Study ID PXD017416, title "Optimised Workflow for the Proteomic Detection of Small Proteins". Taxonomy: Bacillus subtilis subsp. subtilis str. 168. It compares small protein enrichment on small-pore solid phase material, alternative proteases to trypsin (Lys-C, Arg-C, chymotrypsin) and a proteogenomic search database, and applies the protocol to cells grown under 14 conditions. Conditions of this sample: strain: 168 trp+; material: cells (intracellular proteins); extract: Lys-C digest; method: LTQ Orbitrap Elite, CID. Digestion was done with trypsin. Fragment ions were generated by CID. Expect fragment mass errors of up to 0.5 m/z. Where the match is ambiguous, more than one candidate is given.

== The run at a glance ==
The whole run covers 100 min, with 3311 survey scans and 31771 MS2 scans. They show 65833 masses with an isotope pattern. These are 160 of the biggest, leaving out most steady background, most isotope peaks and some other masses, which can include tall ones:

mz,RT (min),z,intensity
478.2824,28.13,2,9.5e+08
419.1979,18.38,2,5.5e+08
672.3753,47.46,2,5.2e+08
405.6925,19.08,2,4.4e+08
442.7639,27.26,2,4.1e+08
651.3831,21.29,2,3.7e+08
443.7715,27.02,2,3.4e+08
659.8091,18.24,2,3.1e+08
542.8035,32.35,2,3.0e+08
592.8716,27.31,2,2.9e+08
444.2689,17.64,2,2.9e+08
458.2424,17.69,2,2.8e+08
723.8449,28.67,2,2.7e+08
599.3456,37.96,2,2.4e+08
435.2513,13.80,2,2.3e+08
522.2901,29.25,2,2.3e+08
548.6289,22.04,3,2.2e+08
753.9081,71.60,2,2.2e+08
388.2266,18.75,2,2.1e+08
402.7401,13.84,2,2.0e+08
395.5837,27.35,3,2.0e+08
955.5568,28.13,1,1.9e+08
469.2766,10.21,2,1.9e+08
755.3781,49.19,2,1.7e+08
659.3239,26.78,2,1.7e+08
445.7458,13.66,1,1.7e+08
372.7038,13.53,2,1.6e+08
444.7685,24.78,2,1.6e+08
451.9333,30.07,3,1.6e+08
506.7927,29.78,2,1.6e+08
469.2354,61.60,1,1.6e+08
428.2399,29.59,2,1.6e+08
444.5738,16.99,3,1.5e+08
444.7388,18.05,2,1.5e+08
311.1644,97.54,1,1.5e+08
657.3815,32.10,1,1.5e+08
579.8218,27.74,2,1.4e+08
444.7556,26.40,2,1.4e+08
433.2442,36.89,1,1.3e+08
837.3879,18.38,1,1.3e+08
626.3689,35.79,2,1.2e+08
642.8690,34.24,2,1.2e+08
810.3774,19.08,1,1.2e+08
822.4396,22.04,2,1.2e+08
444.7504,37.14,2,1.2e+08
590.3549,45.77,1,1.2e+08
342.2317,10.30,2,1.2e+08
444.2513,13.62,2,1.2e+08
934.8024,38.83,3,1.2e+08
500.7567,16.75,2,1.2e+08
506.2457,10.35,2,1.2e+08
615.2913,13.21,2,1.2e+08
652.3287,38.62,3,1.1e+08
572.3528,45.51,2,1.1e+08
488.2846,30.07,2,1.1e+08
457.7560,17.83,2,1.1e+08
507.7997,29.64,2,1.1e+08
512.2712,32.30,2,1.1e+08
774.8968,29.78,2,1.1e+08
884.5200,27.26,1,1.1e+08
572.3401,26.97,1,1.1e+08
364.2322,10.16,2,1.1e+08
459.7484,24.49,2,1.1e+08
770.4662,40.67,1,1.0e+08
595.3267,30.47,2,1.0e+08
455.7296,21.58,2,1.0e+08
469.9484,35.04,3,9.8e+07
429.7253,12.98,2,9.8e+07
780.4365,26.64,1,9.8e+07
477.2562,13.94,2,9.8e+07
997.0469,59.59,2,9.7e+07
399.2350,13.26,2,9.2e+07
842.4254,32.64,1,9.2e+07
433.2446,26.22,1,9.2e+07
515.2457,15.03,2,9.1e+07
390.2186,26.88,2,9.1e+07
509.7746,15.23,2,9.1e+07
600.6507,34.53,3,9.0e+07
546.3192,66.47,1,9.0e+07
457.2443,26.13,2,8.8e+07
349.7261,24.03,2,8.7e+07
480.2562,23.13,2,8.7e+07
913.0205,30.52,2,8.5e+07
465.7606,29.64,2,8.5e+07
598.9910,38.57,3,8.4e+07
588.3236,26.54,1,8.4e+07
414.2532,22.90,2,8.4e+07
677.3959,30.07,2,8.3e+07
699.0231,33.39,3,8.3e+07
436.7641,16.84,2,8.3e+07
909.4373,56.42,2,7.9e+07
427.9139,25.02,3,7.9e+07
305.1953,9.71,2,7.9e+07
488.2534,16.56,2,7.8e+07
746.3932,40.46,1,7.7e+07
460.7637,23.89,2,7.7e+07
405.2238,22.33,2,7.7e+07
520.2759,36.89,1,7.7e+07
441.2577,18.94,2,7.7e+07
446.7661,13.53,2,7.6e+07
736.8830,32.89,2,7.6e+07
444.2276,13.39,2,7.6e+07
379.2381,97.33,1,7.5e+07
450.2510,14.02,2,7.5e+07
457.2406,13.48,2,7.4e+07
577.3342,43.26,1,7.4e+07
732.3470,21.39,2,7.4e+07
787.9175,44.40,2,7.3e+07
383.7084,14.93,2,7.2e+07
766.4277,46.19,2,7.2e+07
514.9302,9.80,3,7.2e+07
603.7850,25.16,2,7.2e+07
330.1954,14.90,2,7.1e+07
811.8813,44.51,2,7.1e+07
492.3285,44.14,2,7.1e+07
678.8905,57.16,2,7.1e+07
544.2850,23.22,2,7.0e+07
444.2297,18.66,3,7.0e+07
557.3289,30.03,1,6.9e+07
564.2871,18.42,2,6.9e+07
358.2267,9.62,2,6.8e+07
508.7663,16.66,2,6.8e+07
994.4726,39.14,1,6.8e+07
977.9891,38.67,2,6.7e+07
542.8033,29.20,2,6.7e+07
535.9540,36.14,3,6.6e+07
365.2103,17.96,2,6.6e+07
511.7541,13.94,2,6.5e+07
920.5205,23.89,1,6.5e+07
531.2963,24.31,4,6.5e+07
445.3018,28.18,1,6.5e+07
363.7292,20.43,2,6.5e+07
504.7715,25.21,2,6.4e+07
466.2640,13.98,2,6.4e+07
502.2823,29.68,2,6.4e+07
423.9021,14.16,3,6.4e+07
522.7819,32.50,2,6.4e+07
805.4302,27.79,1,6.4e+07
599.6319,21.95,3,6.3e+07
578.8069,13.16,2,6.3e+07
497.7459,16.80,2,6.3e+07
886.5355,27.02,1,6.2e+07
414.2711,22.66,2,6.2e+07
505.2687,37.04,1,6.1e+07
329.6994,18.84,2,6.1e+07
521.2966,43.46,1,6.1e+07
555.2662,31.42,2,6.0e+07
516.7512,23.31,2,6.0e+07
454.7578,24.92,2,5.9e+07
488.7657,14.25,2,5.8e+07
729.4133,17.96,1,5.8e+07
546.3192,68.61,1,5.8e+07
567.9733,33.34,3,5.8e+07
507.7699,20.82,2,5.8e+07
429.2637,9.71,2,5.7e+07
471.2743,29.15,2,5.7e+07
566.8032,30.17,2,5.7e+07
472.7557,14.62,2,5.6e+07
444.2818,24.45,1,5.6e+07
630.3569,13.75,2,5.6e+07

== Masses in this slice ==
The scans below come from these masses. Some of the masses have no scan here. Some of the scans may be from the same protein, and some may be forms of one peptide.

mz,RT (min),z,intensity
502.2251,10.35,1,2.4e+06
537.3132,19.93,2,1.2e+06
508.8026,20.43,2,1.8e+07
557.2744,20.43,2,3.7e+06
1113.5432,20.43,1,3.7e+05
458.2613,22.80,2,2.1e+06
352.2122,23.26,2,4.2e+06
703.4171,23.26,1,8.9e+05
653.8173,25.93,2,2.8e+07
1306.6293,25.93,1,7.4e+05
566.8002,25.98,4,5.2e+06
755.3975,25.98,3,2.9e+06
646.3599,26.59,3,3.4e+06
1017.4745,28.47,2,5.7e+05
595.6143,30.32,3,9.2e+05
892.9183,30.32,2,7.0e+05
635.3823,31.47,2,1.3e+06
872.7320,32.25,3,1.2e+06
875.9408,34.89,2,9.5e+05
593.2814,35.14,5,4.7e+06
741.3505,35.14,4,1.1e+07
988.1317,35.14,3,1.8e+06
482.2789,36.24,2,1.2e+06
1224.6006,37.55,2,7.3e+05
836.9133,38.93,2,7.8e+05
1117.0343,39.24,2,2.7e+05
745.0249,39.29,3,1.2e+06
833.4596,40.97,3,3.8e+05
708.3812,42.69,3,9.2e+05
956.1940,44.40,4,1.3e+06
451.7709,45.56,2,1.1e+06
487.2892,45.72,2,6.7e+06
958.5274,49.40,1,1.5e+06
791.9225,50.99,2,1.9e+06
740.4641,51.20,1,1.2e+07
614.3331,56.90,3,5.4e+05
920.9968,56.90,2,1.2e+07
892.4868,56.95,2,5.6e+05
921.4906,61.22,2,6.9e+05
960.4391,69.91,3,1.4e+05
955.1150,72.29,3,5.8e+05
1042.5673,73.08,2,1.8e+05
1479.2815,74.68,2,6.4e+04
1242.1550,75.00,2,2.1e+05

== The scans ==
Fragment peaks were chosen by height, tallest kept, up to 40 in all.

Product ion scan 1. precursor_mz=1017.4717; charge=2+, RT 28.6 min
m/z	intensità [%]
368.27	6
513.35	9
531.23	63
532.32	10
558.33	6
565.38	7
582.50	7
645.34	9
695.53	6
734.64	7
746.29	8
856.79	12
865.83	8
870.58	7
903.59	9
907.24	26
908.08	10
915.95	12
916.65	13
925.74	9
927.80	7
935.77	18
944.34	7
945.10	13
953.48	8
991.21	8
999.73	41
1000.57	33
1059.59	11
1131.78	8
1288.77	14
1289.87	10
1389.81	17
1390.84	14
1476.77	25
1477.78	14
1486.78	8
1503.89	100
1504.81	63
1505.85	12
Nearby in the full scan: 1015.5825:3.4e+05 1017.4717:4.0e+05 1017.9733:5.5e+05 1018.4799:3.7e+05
Assignment: LAEEDPTFRTQTNPETGQ (confidence 99%)
From: Elongation factor G (fusA, P80868)
Explained peaks: 1503.89 [b13] | 531.23 [y5] | 1504.81 [b13 isotope] | 1476.77 [y13] | 1389.81 [b12] | 1288.77 [b11] | 1390.84 [b12 isotope] | 1477.78 [y13 isotope] | 1059.59 [b9] | 532.32 [y5 isotope] | 1289.87 [b11 isotope] | 903.59 [b8] | 513.35 [y5-H2O] | 925.74 [y16^2] | 645.34 [y6] | 746.29 [y7] | 1486.78 [b13-NH3] | 1131.78 [y10] | 695.53 [b12^2] | 558.33 [b5]

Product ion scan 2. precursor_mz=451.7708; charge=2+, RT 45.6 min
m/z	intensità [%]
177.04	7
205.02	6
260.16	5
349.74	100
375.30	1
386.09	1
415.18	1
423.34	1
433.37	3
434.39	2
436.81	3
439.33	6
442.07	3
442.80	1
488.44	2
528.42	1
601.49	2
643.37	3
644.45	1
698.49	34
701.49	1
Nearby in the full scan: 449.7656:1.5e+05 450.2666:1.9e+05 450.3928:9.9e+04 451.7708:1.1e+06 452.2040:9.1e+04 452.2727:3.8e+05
Assignment: GFPLIDIK (confidence 99%)
From: Elongation factor G (fusA, P80868)
Explained peaks: 349.74 [y6^2] | 698.49 [y6] | 177.04 [a2] | 205.02 [b2] | 260.16 [y2] | 643.37 [b6] | 375.30 [y3] | 644.45 [b6 isotope]

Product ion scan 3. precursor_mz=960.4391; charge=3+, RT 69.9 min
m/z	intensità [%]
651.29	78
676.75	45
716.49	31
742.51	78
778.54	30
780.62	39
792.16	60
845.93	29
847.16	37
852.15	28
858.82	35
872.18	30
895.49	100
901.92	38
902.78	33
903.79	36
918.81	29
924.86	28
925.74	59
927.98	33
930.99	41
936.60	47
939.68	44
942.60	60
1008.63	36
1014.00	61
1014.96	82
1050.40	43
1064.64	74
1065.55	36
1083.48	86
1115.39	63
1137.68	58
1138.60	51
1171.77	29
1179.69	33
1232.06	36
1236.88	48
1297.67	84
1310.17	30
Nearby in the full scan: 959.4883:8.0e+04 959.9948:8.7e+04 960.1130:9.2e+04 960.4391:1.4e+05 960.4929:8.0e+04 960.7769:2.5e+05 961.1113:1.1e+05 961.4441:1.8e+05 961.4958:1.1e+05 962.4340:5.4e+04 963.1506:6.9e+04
Assignment: EQAEELRNSLIEAVC(cam)ELDEELM(ox)DK (confidence 90%)
From: Elongation factor G (fusA, P80868)
Explained peaks: 895.49 [y7] | 1297.67 [y10] | 651.29 [y5] | 742.51 [b13^2] | 1115.39 [b19^2] | 792.16 [b14^2] | 1137.68 [y9] | 1138.60 [y9 isotope] | 936.60 [b16^2] | 780.62 [y6] | 1008.63 [y8] | 1179.69 [b20^2] | 872.18 [b15^2]

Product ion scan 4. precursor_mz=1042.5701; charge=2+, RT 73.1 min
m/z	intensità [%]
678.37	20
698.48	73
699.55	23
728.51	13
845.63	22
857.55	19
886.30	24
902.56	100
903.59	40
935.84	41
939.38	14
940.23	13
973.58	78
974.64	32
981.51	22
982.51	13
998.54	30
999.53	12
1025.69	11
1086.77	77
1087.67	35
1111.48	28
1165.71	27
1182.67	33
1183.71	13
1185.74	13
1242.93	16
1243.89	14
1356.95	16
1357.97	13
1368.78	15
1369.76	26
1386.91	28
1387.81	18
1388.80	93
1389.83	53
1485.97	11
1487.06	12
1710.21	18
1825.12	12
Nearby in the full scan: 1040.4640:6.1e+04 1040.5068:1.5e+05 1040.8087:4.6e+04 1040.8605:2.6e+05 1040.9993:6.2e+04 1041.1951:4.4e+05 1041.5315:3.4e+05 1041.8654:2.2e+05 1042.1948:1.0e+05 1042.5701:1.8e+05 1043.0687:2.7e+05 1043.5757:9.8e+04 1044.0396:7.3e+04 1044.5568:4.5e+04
Against scan 2, this peptide measures about 1181.60 Da heavier. Shared peaks include scan 2's y6. Moved by the same mass: scan 2's b2 to 1386.91 (b14 here), b6 to 1825.12 (b18 here).
Assignment: GLEDALENGVLAGFPLIDIK (confidence 99%)
From: Elongation factor G (fusA, P80868)
Explained peaks: 902.56 [y8] | 973.58 [y9] | 1086.77 [y10] | 698.48 [y6] | 903.59 [y8 isotope] | 1087.67 [y10 isotope] | 1182.67 [b12] | 974.64 [y9 isotope] | 998.54 [b10] | 1386.91 [b14] | 1111.48 [b11] | 1165.71 [b12-NH3] | 1369.76 [b14-NH3] | 699.55 [y6 isotope] | 845.63 [y7] | 981.51 [b10-NH3] | 1710.21 [b17] | 1387.81 [b14 isotope] | 1356.95 [y13] | 1242.93 [y12] | 1368.78 [b14-H2O] | 1243.89 [y12 isotope] | 1183.71 [b12 isotope] | 728.51 [b7] | 1357.97 [y13 isotope] | 1185.74 [y11] | 982.51 [b10-NH3 isotope] | 1487.06 [y14 isotope] | 999.53 [b10 isotope] | 1825.12 [b18] | 1485.97 [y14]

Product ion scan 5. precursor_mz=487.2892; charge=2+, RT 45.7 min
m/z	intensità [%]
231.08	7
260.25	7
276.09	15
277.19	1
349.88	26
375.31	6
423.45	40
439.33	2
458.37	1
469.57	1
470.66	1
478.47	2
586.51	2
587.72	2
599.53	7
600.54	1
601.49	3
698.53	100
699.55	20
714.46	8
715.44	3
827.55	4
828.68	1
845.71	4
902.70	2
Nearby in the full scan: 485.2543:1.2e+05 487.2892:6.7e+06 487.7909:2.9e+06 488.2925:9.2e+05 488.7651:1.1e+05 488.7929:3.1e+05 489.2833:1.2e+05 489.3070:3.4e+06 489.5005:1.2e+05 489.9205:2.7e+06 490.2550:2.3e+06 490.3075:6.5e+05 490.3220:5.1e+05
Relative to scan 2, this peptide measures about 71.04 Da heavier. Shared peaks include scan 2's y2, y3, y6 and y6^2. Shifted by that mass: that scan's b2 to 276.09 (b3 here), b6 to 714.46 (b7 here).
Assignment: AGFPLIDIK (confidence 99%)
From: Elongation factor G (fusA, P80868)
Explained peaks: 698.53 [y6] | 423.45 [y7^2] | 349.88 [y6^2] | 699.55 [y6 isotope] | 276.09 [b3] | 714.46 [b7] | 260.25 [y2] | 599.53 [b6] | 375.31 [y3] | 845.71 [y7] | 715.44 [b7 isotope] | 601.49 [y5] | 600.54 [b6 isotope]

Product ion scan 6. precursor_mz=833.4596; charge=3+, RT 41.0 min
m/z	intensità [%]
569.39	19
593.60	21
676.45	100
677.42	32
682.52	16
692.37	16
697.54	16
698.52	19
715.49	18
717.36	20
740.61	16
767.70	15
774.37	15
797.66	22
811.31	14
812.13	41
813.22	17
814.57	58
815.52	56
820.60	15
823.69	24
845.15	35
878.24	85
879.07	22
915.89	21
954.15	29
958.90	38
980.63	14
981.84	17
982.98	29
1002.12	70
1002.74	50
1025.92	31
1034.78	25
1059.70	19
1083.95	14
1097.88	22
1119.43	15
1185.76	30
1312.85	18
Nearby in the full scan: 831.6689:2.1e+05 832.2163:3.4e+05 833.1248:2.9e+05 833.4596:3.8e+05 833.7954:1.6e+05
Assignment: REVAIITAGSQGEPLAALTRMANK with an M+1 precursor (confidence 45%)
From: Ribonuclease J2 (rnjB, O31760), if the peptide is right
Explained peaks: 1185.76 [y11] | 797.66 [b16^2] | 593.60 [y11^2] | 569.39 [b5] | 1312.85 [b13] | 682.52 [b6] | 1119.43 [b22^2] | 1083.95 [b21^2] | 980.63 [b10-H2O]

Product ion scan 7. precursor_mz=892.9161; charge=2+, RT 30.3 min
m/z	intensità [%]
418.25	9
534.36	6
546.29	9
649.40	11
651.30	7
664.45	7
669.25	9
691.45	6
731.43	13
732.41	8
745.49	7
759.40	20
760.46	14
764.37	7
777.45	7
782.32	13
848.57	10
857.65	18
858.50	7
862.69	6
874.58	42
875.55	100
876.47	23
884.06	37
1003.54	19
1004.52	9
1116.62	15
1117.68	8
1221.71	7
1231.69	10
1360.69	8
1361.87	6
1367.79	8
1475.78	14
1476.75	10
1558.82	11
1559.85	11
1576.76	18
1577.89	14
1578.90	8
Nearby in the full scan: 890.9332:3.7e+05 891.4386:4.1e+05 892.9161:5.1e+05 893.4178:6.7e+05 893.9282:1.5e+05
Assignment: AHTDEDIENTIQAAEK (confidence 99%)
From: Glutamate-1-semialdehyde 2,1-aminomutase (hemL, P30949)
Explained peaks: 874.58 [y8] | 884.06 [precursor-H2O^2] | 1003.54 [y9] | 1576.76 [y14] | 857.65 [y15^2] | 1116.62 [y10] | 1475.78 [y13] | 1577.89 [y14 isotope] | 760.46 [y7] | 782.32 [b7] | 1559.85 [y14-H2O isotope] | 1558.82 [y14-H2O] | 1476.75 [y13 isotope] | 1231.69 [y11] | 848.57 [y15-H2O^2] | 1004.52 [y9 isotope] | 669.25 [b6] | 418.25 [y4] | 546.29 [y5] | 1367.79 [b12] | 1360.69 [y12] | 1117.68 [y10 isotope] | 651.30 [b6-H2O] | 1221.71 [b11-H2O] | 764.37 [b7-H2O] | 1361.87 [y12 isotope]

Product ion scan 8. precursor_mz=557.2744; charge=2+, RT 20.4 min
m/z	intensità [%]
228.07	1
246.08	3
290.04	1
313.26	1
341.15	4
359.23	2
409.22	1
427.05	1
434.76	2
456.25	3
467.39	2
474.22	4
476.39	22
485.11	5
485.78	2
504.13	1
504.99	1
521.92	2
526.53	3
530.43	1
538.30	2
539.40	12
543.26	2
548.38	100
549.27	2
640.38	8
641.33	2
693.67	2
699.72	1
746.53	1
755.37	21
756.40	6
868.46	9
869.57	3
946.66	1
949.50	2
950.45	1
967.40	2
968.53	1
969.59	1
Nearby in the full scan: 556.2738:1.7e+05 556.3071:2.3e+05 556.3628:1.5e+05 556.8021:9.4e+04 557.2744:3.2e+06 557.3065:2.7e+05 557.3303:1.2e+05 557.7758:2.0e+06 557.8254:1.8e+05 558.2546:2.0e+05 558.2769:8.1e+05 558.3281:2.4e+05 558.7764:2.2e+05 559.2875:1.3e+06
Assignment: SGTLDSGSYVK (confidence 99%)
From: Elongation factor G (fusA, P80868)
Explained peaks: 548.38 [precursor-H2O^2] | 476.39 [y9-H2O^2] | 755.37 [y7] | 868.46 [y8] | 640.38 [y6] | 756.40 [y7 isotope] | 485.11 [y9^2] | 341.15 [b4-H2O] | 474.22 [b5] | 456.25 [b5-H2O] | 869.57 [y8 isotope] | 246.08 [b3] | 967.40 [b10] | 949.50 [b10-H2O] | 641.33 [y6 isotope] | 968.53 [b10 isotope] | 409.22 [y3] | 950.45 [b10-H2O isotope]

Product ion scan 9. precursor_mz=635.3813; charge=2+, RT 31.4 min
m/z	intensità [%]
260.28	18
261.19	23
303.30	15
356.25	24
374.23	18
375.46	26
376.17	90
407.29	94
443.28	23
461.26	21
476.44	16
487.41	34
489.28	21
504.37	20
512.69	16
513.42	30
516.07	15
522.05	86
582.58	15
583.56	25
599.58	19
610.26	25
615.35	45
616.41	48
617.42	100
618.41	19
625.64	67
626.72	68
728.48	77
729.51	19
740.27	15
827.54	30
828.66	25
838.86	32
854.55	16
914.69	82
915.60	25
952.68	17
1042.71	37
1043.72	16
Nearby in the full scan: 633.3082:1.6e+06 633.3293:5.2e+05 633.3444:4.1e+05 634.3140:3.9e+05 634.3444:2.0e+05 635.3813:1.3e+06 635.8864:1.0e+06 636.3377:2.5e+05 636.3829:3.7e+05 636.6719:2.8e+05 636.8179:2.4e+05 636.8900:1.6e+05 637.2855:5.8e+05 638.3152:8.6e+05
Assignment: NLQSVLQLARK (confidence 90%)
From: Ribonuclease J2 (rnjB, O31760)
Explained peaks: 522.05 [y9^2] | 914.69 [y8] | 728.48 [y6] | 626.72 [precursor-H2O^2] | 615.35 [y5] | 1042.71 [y9] | 487.41 [y4] | 827.54 [y7] | 915.60 [y8 isotope] | 356.25 [b3] | 443.28 [b4] | 729.51 [y6 isotope] | 374.23 [y3] | 1043.72 [y9 isotope] | 303.30 [y2]

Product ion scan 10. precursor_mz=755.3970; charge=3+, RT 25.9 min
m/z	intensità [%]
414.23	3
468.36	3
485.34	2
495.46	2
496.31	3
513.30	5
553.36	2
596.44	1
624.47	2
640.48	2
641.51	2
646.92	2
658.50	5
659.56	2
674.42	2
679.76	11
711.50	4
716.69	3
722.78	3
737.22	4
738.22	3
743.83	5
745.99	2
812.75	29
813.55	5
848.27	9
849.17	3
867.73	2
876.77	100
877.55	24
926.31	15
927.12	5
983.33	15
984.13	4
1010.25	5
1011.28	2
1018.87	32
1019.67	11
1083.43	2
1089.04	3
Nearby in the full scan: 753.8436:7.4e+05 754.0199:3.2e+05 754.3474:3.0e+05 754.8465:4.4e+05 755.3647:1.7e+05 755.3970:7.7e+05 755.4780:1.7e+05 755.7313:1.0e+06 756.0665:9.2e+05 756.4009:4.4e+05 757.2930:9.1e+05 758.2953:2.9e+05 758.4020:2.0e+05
Assignment: VEANVGAPQVAYRETFRTGAK (confidence 90%)
From: Elongation factor G (fusA, P80868)
Explained peaks: 876.77 [y16^2] | 1018.87 [y19^2] | 812.75 [y14^2] | 926.31 [y17^2] | 983.33 [y18^2] | 679.76 [y19^3 or y6] | 848.27 [y15^2] | 513.30 [b5] | 414.23 [b4] | 496.31 [b5-NH3] | 485.34 [a5] | 1083.43 [y20^2]

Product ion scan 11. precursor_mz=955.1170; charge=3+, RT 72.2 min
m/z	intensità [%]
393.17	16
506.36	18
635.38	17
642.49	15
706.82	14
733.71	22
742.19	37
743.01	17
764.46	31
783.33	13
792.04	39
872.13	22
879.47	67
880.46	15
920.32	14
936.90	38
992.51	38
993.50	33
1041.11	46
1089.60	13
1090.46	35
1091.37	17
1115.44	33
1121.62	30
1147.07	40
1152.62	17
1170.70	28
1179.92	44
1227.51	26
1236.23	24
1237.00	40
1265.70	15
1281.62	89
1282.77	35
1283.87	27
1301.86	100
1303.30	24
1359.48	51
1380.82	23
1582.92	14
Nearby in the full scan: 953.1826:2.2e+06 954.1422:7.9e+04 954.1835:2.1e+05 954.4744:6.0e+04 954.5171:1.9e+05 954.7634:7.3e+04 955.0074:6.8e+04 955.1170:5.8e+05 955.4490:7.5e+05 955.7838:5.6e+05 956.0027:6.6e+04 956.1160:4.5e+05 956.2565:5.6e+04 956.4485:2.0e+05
Relative to scan 3, this peptide measures about 15.97 Da lighter. Shared peaks include that scan's b13^2, b14^2, b15^2, b16^2, b19^2 and b20^2. Shifted by that mass: that scan's y5 to 635.38, y6 to 764.46, y7 to 879.47, y8 to 992.51, y9 to 1121.62.
Assignment: EQAEELRNSLIEAVC(cam)ELDEELMDK (confidence 99%)
From: Elongation factor G (fusA, P80868)
Explained peaks: 1301.86 [b22^2] | 1281.62 [y10] | 879.47 [y7] | 1359.48 [b23^2] | 1179.92 [b20^2] | 792.04 [b14^2] | 936.90 [b16^2] | 992.51 [y8] | 742.19 [b13^2] | 1282.77 [y10 isotope] | 1115.44 [b19^2] | 764.46 [y6] | 1121.62 [y9] | 1170.70 [b10] | 1227.51 [b21-H2O^2 or b21-NH3^2] | 1236.23 [b21^2] | 1380.82 [y11] | 733.71 [b13-H2O^2] | 872.13 [b15^2] | 506.36 [y4] | 635.38 [y5] | 1152.62 [b10-H2O] | 393.17 [y3] | 880.46 [y7 isotope] | 642.49 [b11^2] | 1265.70 [b11-H2O] | 1582.92 [b14] | 706.82 [b12^2] | 783.33 [b14-H2O^2 or b14-NH3^2]

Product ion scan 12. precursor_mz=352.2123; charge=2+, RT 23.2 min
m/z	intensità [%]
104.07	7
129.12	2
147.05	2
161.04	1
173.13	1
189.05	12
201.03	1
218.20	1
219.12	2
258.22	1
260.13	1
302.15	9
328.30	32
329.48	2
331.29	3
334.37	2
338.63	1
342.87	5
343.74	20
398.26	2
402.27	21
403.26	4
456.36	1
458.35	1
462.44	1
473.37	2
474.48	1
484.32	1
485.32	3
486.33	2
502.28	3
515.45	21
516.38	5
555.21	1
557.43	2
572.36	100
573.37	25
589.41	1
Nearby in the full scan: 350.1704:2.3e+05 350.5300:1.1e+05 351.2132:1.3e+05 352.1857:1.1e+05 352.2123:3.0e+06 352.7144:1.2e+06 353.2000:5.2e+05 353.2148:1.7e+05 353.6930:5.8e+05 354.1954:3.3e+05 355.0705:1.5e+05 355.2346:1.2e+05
Assignment: MGIALAK (confidence 99%)
From: Elongation factor G (fusA, P80868)
Explained peaks: 572.36 [y6] | 573.37 [y6 isotope] | 402.27 [y4] | 515.45 [y5] | 189.05 [b2] | 302.15 [b3] | 516.38 [y5 isotope] | 403.26 [y4 isotope] | 331.29 [y3]

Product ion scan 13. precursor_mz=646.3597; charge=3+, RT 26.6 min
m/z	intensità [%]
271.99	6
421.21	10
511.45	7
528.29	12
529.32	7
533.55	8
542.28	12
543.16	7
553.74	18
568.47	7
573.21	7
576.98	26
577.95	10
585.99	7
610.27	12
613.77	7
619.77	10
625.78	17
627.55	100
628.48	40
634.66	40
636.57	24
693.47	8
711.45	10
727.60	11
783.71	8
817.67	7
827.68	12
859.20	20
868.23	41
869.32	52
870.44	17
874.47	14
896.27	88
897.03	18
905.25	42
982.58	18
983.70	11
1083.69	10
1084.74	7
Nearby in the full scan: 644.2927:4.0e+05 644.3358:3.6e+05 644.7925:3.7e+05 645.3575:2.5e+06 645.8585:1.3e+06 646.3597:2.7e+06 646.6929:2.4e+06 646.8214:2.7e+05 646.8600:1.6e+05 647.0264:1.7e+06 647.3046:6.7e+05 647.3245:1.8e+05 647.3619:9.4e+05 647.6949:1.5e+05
Assignment: TTTTERILFYTGRIHK (confidence 99%)
From: Elongation factor G (fusA, P80868)
Explained peaks: 896.27 [b15^2] | 868.23 [y14^2] | 859.20 [y14-H2O^2] | 874.47 [y7] | 827.68 [b14^2] | 610.27 [y5] | 711.45 [y6] | 511.45 [y8^2] | 613.77 [b10^2] | 817.67 [y13^2]

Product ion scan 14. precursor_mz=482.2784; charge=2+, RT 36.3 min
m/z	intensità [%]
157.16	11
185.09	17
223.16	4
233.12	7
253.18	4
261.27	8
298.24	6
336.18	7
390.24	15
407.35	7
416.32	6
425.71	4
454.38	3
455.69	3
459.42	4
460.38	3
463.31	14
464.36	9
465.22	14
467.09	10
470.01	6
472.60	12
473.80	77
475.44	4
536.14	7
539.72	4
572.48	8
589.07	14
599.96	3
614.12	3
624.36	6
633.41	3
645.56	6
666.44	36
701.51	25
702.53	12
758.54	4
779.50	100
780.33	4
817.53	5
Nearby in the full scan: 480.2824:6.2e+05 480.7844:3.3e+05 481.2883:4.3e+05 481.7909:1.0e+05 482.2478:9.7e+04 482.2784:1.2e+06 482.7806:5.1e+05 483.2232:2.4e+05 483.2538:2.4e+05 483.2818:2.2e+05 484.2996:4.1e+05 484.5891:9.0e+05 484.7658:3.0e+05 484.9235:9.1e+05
Assignment: AILGDYLAK (confidence 98%)
From: Uncharacterized protein YflH (yflH, O34306)
Explained peaks: 779.50 [y7] | 666.44 [y6] | 185.09 [b2] | 390.24 [y7^2] | 157.16 [a2] | 298.24 [b3] | 817.53 [b8] | 780.33 [y7 isotope] | 633.41 [b6]

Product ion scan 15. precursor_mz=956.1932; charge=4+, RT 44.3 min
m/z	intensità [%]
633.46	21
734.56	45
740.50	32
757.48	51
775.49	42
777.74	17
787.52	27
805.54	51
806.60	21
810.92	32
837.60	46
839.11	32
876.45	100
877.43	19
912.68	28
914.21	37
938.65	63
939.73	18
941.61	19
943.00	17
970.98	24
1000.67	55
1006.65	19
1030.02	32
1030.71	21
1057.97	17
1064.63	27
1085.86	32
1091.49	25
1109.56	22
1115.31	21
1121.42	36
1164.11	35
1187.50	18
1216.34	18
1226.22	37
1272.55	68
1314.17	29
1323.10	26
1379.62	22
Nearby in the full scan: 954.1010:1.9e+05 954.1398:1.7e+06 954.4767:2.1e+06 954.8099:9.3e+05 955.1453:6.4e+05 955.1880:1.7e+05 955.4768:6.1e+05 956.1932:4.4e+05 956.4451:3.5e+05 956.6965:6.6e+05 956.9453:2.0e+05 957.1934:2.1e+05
Assignment: IGETHEGASQMDWMEQEQER(cit)GITITSAATTAQWK (confidence 50%); else IGETHEGASQMDWMEQ(deam)EQERGITITSAATTAQWK (confidence 15%); else IGETHEGASQMDWMEQEQ(deam)ERGITITSAATTAQWK (confidence 10%); else IGETHEGASQ(deam)MDWMEQEQERGITITSAATTAQWK (confidence 10%)
Positional isomers that this scan does not fully resolve.
From: Elongation factor G (fusA, P80868), if the peptide is right
Explained peaks for the first candidate: 876.45 [y8] | 1272.55 [b22^2] | 805.54 [y7] | 734.56 [y6] | 1226.22 [b33^3] | 1121.42 [b31^3] | 1164.11 [b32^3] | 1314.17 [b23-H2O^2] | 1064.63 [y10] | 787.52 [b14^2 or y7-H2O] | 1323.10 [b23^2] | 1379.62 [b24^2] | 806.60 [y7 isotope] | 633.46 [y5] | 1006.65 [b27^3] | 877.43 [y8 isotope] | 1216.34 [b21^2] | 1187.50 [b20^2]

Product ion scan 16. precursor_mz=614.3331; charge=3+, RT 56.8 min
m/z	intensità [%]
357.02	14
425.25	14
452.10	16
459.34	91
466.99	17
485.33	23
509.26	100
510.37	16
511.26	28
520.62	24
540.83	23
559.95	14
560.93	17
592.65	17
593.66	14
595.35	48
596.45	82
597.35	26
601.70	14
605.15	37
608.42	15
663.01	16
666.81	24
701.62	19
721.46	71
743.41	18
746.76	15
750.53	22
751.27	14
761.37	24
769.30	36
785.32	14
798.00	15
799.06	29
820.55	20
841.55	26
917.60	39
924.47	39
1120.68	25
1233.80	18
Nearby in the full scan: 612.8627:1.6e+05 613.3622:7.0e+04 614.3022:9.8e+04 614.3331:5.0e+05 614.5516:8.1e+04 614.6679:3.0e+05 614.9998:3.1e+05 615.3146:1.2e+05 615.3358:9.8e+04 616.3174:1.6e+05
Assignment: GTLNVEFYPVLVGSAFK (confidence 99%)
From: Elongation factor G (fusA, P80868)
Explained peaks: 509.26 [y5] | 459.34 [y9^2] | 596.45 [b6-H2O] | 721.46 [y7] | 924.47 [b8] | 917.60 [y9] | 511.26 [b9^2] | 1120.68 [b10] | 666.81 [b12^2] | 761.37 [b7] | 485.33 [b5] | 540.83 [y10^2] | 820.55 [y8] | 743.41 [b7-H2O] | 1233.80 [b11] | 560.93 [b10^2] | 510.37 [y5 isotope] | 608.42 [y6] | 785.32 [y14^2]

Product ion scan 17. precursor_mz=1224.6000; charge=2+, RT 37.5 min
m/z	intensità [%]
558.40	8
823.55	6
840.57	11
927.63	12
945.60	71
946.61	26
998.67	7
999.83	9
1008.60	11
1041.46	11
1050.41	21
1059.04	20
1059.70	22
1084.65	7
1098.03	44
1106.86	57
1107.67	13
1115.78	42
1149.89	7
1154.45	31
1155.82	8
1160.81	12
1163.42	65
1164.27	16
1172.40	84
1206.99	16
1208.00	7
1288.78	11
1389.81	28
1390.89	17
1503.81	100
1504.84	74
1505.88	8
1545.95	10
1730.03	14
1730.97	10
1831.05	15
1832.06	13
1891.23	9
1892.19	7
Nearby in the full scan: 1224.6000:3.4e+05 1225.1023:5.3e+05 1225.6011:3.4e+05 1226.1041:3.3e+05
Against scan 1, this peptide measures about 414.26 Da heavier. Shared peaks include that scan's b5 and b13. Shifted by that mass: scan 1's y5 to 945.60 (y9 here), y10 to 1545.95 (y14 here), y13 to 1891.23 (y17 here).
Assignment: LAEEDPTFRTQTNPETGQTIIS (confidence 99%)
From: Elongation factor G (fusA, P80868)
Explained peaks: 1503.81 [b13] | 1172.40 [b21^2] | 1504.84 [b13 isotope] | 945.60 [y9] | 1106.86 [b20-H2O^2] | 1115.78 [b20^2] | 1389.81 [y13 or b12] | 946.61 [y9 isotope] | 1059.70 [y10 or b9] | 1059.04 [b19^2 or y19-H2O^2] | 1831.05 [b16] | 1730.03 [b15] | 1832.06 [b16 isotope] | 927.63 [y9-H2O] | 1160.81 [y11 or b10] | 1008.60 [b18^2] | 1288.78 [y12 or b11] | 1545.95 [y14] | 1730.97 [b15 isotope] | 1891.23 [y17] | 558.40 [b5] | 1892.19 [y17 isotope]

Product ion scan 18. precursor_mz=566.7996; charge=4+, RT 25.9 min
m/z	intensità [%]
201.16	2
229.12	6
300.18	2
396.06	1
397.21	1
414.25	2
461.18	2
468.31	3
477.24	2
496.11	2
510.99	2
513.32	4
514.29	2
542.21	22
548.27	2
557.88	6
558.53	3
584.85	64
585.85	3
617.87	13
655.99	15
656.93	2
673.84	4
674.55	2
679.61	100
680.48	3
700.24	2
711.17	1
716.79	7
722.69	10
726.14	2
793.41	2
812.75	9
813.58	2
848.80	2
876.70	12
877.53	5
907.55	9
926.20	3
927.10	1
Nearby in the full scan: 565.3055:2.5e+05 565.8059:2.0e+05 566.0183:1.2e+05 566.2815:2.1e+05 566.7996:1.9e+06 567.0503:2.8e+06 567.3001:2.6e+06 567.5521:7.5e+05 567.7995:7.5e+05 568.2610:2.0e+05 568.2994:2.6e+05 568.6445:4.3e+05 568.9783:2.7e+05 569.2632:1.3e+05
Same neutral mass as scan 10, at another charge and at about the same time. Shared peaks include that scan's b4, b5, y14^2, y16^2 and y17^2.
Assignment: VEANVGAPQVAYRETFRTGAK (confidence 90%)
From: Elongation factor G (fusA, P80868)
Explained peaks: 679.61 [y6 or y19^3] | 584.85 [y16^3] | 542.21 [y14^3 or a6] | 655.99 [y18^3] | 617.87 [y17^3] | 876.70 [y16^2] | 722.69 [y20^3] | 812.75 [y14^2] | 229.12 [b2] | 513.32 [b5] | 926.20 [y17^2] | 414.25 [b4] | 700.24 [y12^2] | 793.41 [b15^2] | 514.29 [b5 isotope]

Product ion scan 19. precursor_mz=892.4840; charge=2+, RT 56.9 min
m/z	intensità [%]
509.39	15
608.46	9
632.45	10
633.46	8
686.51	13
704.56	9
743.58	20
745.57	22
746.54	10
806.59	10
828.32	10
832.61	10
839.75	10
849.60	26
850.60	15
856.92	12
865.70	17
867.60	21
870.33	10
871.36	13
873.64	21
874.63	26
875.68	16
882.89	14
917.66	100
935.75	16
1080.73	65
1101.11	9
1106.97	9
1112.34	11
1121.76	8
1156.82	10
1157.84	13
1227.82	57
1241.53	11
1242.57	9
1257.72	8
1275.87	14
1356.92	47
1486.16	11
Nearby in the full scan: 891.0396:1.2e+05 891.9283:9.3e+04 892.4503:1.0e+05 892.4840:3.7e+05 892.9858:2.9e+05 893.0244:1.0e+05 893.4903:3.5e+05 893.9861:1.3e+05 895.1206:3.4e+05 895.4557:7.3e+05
Compared with scan 16, the neutral mass is about 57.02 Da lighter. The peaks in common include scan 16's y5, y6 and y9. Moved by the same mass: that scan's b8 to 867.60 (b7 here).
Assignment: TLNVEFYPVLVGSAFK (confidence 90%)
From: Elongation factor G (fusA, P80868)
Explained peaks: 917.66 [y9] | 1080.73 [y10] | 1227.82 [y11] | 1356.92 [y12] | 849.60 [b7-H2O] | 867.60 [b7] | 509.39 [y5] | 1275.87 [b11] | 686.51 [b6-H2O] | 608.46 [y6] | 704.56 [b6 or y7-NH3] | 1257.72 [b11-H2O]

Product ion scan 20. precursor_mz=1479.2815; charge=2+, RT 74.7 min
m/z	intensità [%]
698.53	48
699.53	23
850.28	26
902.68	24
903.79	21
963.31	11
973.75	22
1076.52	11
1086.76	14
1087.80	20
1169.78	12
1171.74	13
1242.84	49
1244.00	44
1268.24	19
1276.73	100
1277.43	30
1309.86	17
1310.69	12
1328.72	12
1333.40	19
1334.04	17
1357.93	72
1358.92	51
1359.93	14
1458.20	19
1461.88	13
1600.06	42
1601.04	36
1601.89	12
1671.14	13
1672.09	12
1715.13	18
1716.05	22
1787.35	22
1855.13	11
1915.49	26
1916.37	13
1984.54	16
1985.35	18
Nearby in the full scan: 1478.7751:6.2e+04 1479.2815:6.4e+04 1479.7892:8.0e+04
Assignment: EYIPAVQ(deam)AGLEDALEN(deam)GVLAGFPLIDIK (confidence 35%); else EYIPAVQAGLEDALEN(deam)GVLAGFPLIDIK with an M+1 precursor (confidence 10%)
A deamidated peptide is hard to tell from a heavier isotope of the unmodified one.
From: Elongation factor G (fusA, P80868), if the peptide is right
Explained peaks for the first candidate: 1276.73 [y25^2] | 1357.93 [y13] | 1242.84 [y12] | 698.53 [y6] | 1244.00 [y12 isotope] | 1600.06 [y15] | 1601.04 [y15 isotope] | 902.68 [y8] | 699.53 [y6 isotope] | 1716.05 [b16] | 973.75 [y9] | 1333.40 [y26^2] | 1086.76 [y10] | 1671.14 [y16] | 1672.09 [y16 isotope] | 1855.13 [b18-NH3]

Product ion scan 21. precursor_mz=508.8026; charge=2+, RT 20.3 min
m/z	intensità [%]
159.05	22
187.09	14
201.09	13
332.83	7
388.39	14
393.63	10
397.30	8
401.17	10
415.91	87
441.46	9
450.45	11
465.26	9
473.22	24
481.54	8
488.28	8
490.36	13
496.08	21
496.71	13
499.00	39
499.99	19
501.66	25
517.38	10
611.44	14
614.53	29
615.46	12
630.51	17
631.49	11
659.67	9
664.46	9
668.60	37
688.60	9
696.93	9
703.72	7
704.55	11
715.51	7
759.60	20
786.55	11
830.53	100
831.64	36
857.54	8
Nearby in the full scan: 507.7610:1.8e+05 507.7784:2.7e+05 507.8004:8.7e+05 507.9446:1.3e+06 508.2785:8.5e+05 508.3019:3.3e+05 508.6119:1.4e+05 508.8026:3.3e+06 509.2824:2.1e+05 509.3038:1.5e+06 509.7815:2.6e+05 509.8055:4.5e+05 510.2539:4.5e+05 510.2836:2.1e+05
Assignment: SVAEEIIKK (confidence 99%)
From: Elongation factor G (fusA, P80868)
Explained peaks: 830.53 [y7] | 415.91 [y7^2] | 831.64 [y7 isotope] | 501.66 [y4] | 159.05 [a2] | 759.60 [y6] | 630.51 [y5] | 611.44 [b6-H2O] | 388.39 [y3] | 187.09 [b2]

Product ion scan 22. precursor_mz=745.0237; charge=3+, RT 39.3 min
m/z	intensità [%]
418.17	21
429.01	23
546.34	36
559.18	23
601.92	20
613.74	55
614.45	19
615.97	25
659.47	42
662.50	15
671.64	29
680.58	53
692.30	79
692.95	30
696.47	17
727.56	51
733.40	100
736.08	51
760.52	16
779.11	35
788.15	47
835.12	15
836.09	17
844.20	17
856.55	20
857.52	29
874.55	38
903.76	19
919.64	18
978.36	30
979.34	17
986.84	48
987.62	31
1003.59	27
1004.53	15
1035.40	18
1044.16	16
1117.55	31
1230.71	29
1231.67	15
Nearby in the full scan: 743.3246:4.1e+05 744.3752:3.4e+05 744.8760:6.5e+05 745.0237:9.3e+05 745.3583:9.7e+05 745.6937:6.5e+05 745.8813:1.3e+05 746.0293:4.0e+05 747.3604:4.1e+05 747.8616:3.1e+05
Against scan 7, the neutral mass is about 448.23 Da heavier. The peaks in common include scan 7's y4, y5, y7, y8 and y9. Moved by the same mass: that scan's b6 to 1117.55 (b10 here), b7 to 1230.71 (b11 here).
Assignment: FLSTAHTDEDIENTIQAAEK (confidence 99%)
From: Glutamate-1-semialdehyde 2,1-aminomutase (hemL, P30949)
Explained peaks: 680.58 [b12^2] | 986.84 [y18^2] | 788.15 [b14^2] | 659.47 [y6] | 874.55 [y8] | 546.34 [y5] | 779.11 [b14-H2O^2] | 1117.55 [b10] | 857.52 [y15^2 or y8-NH3] | 1230.71 [b11] | 1003.59 [y9] | 615.97 [b11^2] | 559.18 [y10^2 or b10^2] | 418.17 [y4] | 856.55 [y8-H2O] | 760.52 [y7] | 1004.53 [y9 isotope]

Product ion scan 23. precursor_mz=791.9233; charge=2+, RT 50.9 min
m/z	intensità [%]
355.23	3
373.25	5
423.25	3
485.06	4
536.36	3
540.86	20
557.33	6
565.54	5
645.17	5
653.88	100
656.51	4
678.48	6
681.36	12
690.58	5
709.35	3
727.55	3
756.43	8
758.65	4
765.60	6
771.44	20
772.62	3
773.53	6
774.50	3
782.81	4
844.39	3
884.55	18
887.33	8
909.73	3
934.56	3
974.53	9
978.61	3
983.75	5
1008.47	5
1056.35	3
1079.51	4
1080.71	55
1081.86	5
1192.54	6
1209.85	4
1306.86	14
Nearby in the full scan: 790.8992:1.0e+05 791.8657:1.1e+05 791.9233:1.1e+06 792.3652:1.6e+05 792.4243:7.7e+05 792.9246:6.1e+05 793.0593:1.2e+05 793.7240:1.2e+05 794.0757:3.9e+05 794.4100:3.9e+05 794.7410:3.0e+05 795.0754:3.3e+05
Assignment: EFPEPVIDVAIEPK (confidence 99%)
From: Elongation factor G (fusA, P80868)
Explained peaks: 653.88 [y12^2] | 1080.71 [y10] | 771.44 [y7] | 540.86 [y10^2] | 884.55 [y8] | 1306.86 [y12] | 681.36 [b6-H2O] | 557.33 [y5] | 373.25 [y3] | 1008.47 [b9-H2O] | 983.75 [y9] | 1081.86 [y10 isotope] | 1079.51 [b10-H2O] | 656.51 [y6] | 1209.85 [y11] | 355.23 [y3-H2O] | 772.62 [y7 isotope] | 727.55 [y13^2]

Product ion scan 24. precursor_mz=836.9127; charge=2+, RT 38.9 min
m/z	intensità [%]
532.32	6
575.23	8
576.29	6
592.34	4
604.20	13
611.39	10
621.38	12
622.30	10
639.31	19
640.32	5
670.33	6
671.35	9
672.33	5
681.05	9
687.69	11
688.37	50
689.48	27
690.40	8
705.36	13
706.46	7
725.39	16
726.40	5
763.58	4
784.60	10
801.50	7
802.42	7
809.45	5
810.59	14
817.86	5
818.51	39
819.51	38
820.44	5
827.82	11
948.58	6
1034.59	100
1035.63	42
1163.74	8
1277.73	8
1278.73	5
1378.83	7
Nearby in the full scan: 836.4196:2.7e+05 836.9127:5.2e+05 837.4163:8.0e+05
Assignment: FFTNEPVINYETAK (confidence 99%)
From: Glutamate-1-semialdehyde 2,1-aminomutase (hemL, P30949)
Explained peaks: 1034.59 [y9] | 1035.63 [y9 isotope] | 818.51 [b7-NH3] | 639.31 [b5] | 725.39 [y6] | 621.38 [b5-H2O] | 827.82 [precursor-H2O^2] | 611.39 [y5] | 681.05 [y12-H2O^2] | 1163.74 [y10] | 1277.73 [y11] | 1378.83 [y12] | 948.58 [b8] | 640.32 [b5 isotope] | 726.40 [y6 isotope] | 1278.73 [y11 isotope] | 763.58 [y13^2]

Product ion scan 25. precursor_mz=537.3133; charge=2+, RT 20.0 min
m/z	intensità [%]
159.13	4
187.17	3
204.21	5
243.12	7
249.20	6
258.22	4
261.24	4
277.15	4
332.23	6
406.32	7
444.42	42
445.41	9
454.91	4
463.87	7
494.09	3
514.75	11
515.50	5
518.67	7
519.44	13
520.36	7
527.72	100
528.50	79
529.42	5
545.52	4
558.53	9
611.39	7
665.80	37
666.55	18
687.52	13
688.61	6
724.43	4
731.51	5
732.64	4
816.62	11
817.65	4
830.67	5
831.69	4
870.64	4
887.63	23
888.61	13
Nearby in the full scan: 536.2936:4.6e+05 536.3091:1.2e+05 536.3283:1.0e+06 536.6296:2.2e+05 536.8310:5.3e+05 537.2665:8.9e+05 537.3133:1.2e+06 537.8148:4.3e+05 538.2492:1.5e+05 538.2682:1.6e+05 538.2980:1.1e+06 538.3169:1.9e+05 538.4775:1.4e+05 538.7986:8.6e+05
Relative to scan 21, this peptide measures about 57.02 Da heavier. Recurring here: scan 21's b2. Moved by the same mass: scan 21's y3 to 445.41, y4 to 558.53, y5 to 687.52, y6 to 816.62, y7 to 887.63.
Assignment: SVAEEIIK(cam)K (confidence 50%); else SVAEEIIKK(cam) (confidence 25%)
Positional isomers that this scan does not fully resolve.
From: Elongation factor G (fusA, P80868), if the peptide is right
Explained peaks for the first candidate: 444.42 [y7^2] | 887.63 [y7] | 888.61 [y7 isotope] | 687.52 [y5] | 816.62 [y6] | 445.41 [y3] | 558.53 [y4] | 611.39 [b6-H2O] | 332.23 [y2] | 688.61 [y5 isotope] | 817.65 [y6 isotope] | 724.43 [b7-H2O] | 870.64 [y7-NH3] | 159.13 [a2] | 258.22 [b3] | 494.09 [y8^2] | 187.17 [b2]

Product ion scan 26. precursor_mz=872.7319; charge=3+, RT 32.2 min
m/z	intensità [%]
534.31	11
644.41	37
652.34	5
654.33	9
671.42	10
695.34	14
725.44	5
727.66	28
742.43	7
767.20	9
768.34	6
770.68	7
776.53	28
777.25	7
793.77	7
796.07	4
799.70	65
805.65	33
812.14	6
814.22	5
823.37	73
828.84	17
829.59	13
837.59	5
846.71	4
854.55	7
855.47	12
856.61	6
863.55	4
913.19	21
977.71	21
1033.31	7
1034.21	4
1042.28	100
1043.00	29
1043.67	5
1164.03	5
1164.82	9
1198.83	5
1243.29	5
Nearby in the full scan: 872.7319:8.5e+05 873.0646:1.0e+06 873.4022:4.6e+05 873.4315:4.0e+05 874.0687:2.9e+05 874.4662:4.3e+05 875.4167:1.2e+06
Assignment: GTRPDTNEEIERHSSDEEPFSAL (confidence 90%)
From: Elongation factor G (fusA, P80868)
Explained peaks: 1042.28 [b18^2] | 805.65 [b21^3] | 776.53 [b20^3] | 727.66 [b19^3] | 913.19 [b16^2] | 977.71 [b17^2] | 695.34 [b18^3] | 855.47 [b15^2] | 534.31 [y5] | 742.43 [b7] | 812.14 [b14^2] | 725.44 [b7-NH3] | 1164.03 [b20^2] | 1243.29 [b22^2]

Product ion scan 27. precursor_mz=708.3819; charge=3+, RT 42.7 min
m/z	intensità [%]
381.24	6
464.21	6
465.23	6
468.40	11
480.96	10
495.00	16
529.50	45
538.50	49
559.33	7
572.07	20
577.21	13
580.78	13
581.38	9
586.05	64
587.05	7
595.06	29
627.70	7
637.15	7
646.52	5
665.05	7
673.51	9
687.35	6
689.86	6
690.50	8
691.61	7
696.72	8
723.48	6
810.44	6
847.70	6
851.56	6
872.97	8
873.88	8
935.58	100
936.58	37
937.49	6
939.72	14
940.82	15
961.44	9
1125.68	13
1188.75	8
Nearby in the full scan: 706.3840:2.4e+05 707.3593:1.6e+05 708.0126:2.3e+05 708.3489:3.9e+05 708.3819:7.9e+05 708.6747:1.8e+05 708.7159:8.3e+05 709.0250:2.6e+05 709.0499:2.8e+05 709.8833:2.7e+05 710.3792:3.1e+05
Assignment: VSFFRTIHSIPDSVGVSFK (confidence 90%)
From: Ribonuclease J2 (rnjB, O31760)
Explained peaks: 935.58 [y9] | 586.05 [b10-H2O^2] | 538.50 [b9^2] | 529.50 [b9-H2O^2] | 936.58 [y9 isotope] | 595.06 [b10^2] | 495.00 [b8^2] | 468.40 [y9^2] | 1188.75 [b10] | 559.33 [y11-H2O^2] | 637.15 [y12^2] | 851.56 [b7] | 723.48 [y7] | 381.24 [y3] | 646.52 [y17^3]

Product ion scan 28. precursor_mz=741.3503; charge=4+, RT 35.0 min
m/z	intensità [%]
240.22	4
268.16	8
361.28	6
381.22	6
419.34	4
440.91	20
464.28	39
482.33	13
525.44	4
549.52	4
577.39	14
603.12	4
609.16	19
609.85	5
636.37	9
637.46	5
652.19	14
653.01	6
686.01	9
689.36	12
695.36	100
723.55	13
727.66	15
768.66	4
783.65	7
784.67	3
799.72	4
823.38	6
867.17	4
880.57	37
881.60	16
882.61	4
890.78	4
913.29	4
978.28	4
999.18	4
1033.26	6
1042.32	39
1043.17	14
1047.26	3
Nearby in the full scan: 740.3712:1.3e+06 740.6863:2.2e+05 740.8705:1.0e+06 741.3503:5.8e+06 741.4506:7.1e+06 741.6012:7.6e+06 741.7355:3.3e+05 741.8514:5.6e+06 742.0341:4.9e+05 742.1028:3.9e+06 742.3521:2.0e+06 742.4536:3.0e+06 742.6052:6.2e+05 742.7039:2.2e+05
Compared with scan 26, the neutral mass is about 346.20 Da heavier. Recurring here: that scan's b16^2, b18^2, b18^3 and b19^3. Shifted by that mass: that scan's y5 to 880.57 (y8 here).
Assignment: GTRPDTNEEIERHSSDEEPFSALAFK (confidence 90%)
From: Elongation factor G (fusA, P80868)
Explained peaks: 695.36 [b18^3] | 1042.32 [b18^2] | 880.57 [y8] | 440.91 [y8^2] | 609.16 [b16^3] | 881.60 [y8 isotope] | 727.66 [b19^3] | 652.19 [b17^3] | 636.37 [y6] | 637.46 [y6 isotope] | 913.29 [b16^2] | 768.66 [b13^2] | 549.52 [y5]

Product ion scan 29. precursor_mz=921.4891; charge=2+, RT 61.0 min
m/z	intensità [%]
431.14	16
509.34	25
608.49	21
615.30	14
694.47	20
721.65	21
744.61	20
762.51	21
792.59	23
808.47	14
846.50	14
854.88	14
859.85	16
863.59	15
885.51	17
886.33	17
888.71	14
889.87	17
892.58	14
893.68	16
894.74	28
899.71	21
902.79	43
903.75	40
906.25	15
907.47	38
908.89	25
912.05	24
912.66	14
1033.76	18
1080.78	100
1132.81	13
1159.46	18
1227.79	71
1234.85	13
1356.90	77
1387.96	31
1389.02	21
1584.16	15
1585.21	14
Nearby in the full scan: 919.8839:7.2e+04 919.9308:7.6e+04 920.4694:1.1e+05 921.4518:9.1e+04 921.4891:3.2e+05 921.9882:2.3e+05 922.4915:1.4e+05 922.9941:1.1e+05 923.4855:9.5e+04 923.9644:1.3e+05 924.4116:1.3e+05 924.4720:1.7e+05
Against scan 16, the neutral mass is about 0.99 Da heavier. Recurring here: scan 16's y5, y6 and y7.
Assignment: GTLN(deam)VEFYPVLVGSAFK (confidence 85%)
From: Elongation factor G (fusA, P80868)
Explained peaks: 1080.78 [y10] | 1356.90 [y12] | 1227.79 [y11] | 907.47 [b8-H2O] | 509.34 [y5] | 899.71 [y9-H2O] | 762.51 [b7] | 608.49 [y6] | 721.65 [y7] | 744.61 [b7-H2O] | 615.30 [b6] | 912.66 [precursor-H2O^2] | 1234.85 [b11]

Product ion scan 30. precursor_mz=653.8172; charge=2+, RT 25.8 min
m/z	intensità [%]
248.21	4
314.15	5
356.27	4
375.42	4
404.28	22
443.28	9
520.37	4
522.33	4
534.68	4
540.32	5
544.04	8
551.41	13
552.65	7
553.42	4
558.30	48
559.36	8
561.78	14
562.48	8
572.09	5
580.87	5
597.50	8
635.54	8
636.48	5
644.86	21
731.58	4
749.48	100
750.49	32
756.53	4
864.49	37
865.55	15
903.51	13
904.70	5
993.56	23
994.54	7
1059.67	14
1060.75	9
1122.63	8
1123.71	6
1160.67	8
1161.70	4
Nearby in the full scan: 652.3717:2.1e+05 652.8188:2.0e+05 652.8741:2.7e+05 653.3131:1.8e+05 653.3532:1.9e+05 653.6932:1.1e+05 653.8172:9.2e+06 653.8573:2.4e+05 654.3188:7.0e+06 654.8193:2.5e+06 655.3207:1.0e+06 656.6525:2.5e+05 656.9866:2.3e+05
Against scan 1, the neutral mass is about 727.31 Da lighter. The peaks in common include that scan's b5, b8 and b9. Moved by the same mass, divided by the ion's charge: that scan's y10 to 404.28 (y3 here), y13 to 749.48 (y6 here), y16^2 to 561.78 (y9^2 here).
Assignment: LAEEDPTFRTQ (confidence 99%)
From: Elongation factor G (fusA, P80868)
Explained peaks: 749.48 [y6] | 558.30 [b5] | 864.49 [y7] | 750.49 [y6 isotope] | 993.56 [y8] | 404.28 [y3] | 644.86 [precursor-H2O^2] | 865.55 [y7 isotope] | 561.78 [y9^2] | 1059.67 [b9] | 903.51 [b8] | 551.41 [y4] | 443.28 [b4] | 1060.75 [b9 isotope] | 1122.63 [y9] | 597.50 [y10^2] | 1160.67 [b10] | 559.36 [b5 isotope] | 994.54 [y8 isotope] | 1123.71 [y9 isotope] | 314.15 [b3] | 540.32 [b5-H2O] | 904.70 [b8 isotope] | 580.87 [b10^2] | 1161.70 [b10 isotope] | 375.42 [y6^2] | 248.21 [y2] | 756.53 [b7] | 731.58 [y6-H2O]

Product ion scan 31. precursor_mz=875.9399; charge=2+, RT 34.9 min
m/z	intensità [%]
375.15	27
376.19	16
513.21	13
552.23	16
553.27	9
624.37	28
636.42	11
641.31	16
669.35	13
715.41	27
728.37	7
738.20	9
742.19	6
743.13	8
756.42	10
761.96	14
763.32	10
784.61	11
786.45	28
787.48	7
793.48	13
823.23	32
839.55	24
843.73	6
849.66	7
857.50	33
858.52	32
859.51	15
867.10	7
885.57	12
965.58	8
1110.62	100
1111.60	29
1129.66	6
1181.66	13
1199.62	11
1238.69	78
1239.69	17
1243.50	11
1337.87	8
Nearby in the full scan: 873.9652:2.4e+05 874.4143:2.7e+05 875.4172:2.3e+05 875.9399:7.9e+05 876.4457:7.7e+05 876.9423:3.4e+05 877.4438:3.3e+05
Assignment: VEANVGAPQVAYRETF (confidence 99%)
From: Elongation factor G (fusA, P80868)
Explained peaks: 1110.62 [y9] | 1238.69 [y11] | 1111.60 [y9 isotope] | 624.37 [b7-NH3] | 786.45 [y6] | 715.41 [y5] | 1239.69 [y11 isotope] | 641.31 [b7] | 552.23 [y4 or b6-H2O] | 761.96 [y14^2] | 1181.66 [y10] | 793.48 [b15^2] | 513.21 [b5] | 669.35 [y12^2 or b13-H2O^2] | 885.57 [y7] | 1199.62 [b12] | 1337.87 [y12 or b13-H2O] | 743.13 [b14^2] | 965.58 [b10] | 849.66 [b9-NH3] | 867.10 [precursor-H2O^2] | 787.48 [y6 isotope]

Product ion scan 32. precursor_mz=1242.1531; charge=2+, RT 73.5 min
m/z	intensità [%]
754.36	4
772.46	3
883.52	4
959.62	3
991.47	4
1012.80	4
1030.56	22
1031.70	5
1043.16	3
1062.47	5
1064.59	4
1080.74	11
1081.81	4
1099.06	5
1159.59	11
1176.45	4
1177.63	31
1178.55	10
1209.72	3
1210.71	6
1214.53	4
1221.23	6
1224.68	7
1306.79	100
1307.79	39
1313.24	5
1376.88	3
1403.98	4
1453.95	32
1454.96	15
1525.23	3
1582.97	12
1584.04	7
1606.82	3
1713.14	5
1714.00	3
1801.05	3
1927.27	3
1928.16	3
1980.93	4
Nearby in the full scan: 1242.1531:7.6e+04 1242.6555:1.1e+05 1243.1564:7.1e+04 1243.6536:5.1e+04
Against scan 23, this peptide measures about 900.46 Da heavier. Recurring here: that scan's y10, y11 and y12.
Assignment: DLVILESMEFPEPVIDVAIEPK (confidence 90%)
From: Elongation factor G (fusA, P80868)
Explained peaks: 1306.79 [y12] | 1307.79 [y12 isotope] | 1453.95 [y13] | 1177.63 [b10] | 1030.56 [b9] | 1454.96 [y13 isotope] | 1582.97 [y14] | 1159.59 [b10-H2O] | 1080.74 [y10] | 1178.55 [b10 isotope] | 1584.04 [y14 isotope] | 1031.70 [b9 isotope] | 1713.14 [b15] | 1012.80 [b9-H2O] | 1403.98 [b12] | 754.36 [y7-NH3] | 1081.81 [y10 isotope] | 883.52 [b8-H2O] | 1927.27 [b17] | 1928.16 [b17 isotope] | 1801.05 [y16] | 1209.72 [y11]

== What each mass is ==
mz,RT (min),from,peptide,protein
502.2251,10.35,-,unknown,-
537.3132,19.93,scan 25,SVAEEIIK(cam)K (uncertain),"fusA, if the peptide is right"
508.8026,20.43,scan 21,SVAEEIIKK,fusA
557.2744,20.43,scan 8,SGTLDSGSYVK,fusA
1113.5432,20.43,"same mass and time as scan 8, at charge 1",SGTLDSGSYVK,fusA
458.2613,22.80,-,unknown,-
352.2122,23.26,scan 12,MGIALAK,fusA
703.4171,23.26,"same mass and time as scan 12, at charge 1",MGIALAK,fusA
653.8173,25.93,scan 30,LAEEDPTFRTQ,fusA
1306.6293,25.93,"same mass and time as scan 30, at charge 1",LAEEDPTFRTQ,fusA
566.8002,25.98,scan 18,VEANVGAPQVAYRETFRTGAK,fusA
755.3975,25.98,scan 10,VEANVGAPQVAYRETFRTGAK,fusA
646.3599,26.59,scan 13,TTTTERILFYTGRIHK,fusA
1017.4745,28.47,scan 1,LAEEDPTFRTQTNPETGQ,fusA
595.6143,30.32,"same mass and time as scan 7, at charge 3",AHTDEDIENTIQAAEK,hemL
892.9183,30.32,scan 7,AHTDEDIENTIQAAEK,hemL
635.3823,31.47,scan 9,NLQSVLQLARK,rnjB
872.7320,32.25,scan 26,GTRPDTNEEIERHSSDEEPFSAL,fusA
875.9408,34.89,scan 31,VEANVGAPQVAYRETF,fusA
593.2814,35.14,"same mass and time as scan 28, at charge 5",GTRPDTNEEIERHSSDEEPFSALAFK,fusA
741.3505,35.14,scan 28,GTRPDTNEEIERHSSDEEPFSALAFK,fusA
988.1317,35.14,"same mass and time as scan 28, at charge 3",GTRPDTNEEIERHSSDEEPFSALAFK,fusA
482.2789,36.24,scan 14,AILGDYLAK,yflH
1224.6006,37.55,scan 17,LAEEDPTFRTQTNPETGQTIIS,fusA
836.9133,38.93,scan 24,FFTNEPVINYETAK,hemL
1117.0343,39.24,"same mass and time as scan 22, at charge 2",FLSTAHTDEDIENTIQAAEK,hemL
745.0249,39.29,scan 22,FLSTAHTDEDIENTIQAAEK,hemL
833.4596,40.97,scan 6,REVAIITAGSQGEPLAALTRMANK with an M+1 precursor (only a guess),"rnjB, if the peptide is right"
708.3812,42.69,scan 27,VSFFRTIHSIPDSVGVSFK,rnjB
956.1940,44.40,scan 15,IGETHEGASQMDWMEQEQER(cit)GITITSAATTAQWK (only a guess),"fusA, if the peptide is right"
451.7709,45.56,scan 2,GFPLIDIK,fusA
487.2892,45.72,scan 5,AGFPLIDIK,fusA
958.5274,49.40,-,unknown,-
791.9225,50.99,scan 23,EFPEPVIDVAIEPK,fusA
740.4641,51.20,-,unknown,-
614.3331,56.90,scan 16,GTLNVEFYPVLVGSAFK,fusA
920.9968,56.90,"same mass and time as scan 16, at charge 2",GTLNVEFYPVLVGSAFK,fusA
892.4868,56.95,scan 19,TLNVEFYPVLVGSAFK,fusA
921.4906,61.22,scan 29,GTLN(deam)VEFYPVLVGSAFK,fusA
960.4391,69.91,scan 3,EQAEELRNSLIEAVC(cam)ELDEELM(ox)DK,fusA
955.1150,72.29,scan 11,EQAEELRNSLIEAVC(cam)ELDEELMDK,fusA
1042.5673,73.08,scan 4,GLEDALENGVLAGFPLIDIK,fusA
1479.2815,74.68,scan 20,EYIPAVQ(deam)AGLEDALEN(deam)GVLAGFPLIDIK (only a guess),"fusA, if the peptide is right"
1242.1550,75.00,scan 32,DLVILESMEFPEPVIDVAIEPK,fusA

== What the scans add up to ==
- Scans 1, 2, 3, 4, 5, 8, 10, 11, 12, 13, 16, 17, 18, 19, 21, 23, 26, 28, 29, 30, 31 and 32: 19 peptides of Elongation factor G (fusA, P80868). These scans cover residues 24-39, 205-228, 247-263, 289-314, 331-341, 393-414, 422-450, 470-490, 543-562 and 680-688 of its 692 residues. Scans 15, 20 and 25 may belong here too.
- Scans 7, 22 and 24: 3 peptides of Glutamate-1-semialdehyde 2,1-aminomutase (hemL, P30949). These scans cover residues 360-373 and 403-422 of its 430 residues.
- Scans 9 and 27: 2 peptides of Ribonuclease J2 (rnjB, O31760). These scans cover residues 135-153 and 259-269 of its 555 residues. Scan 6 may belong here too.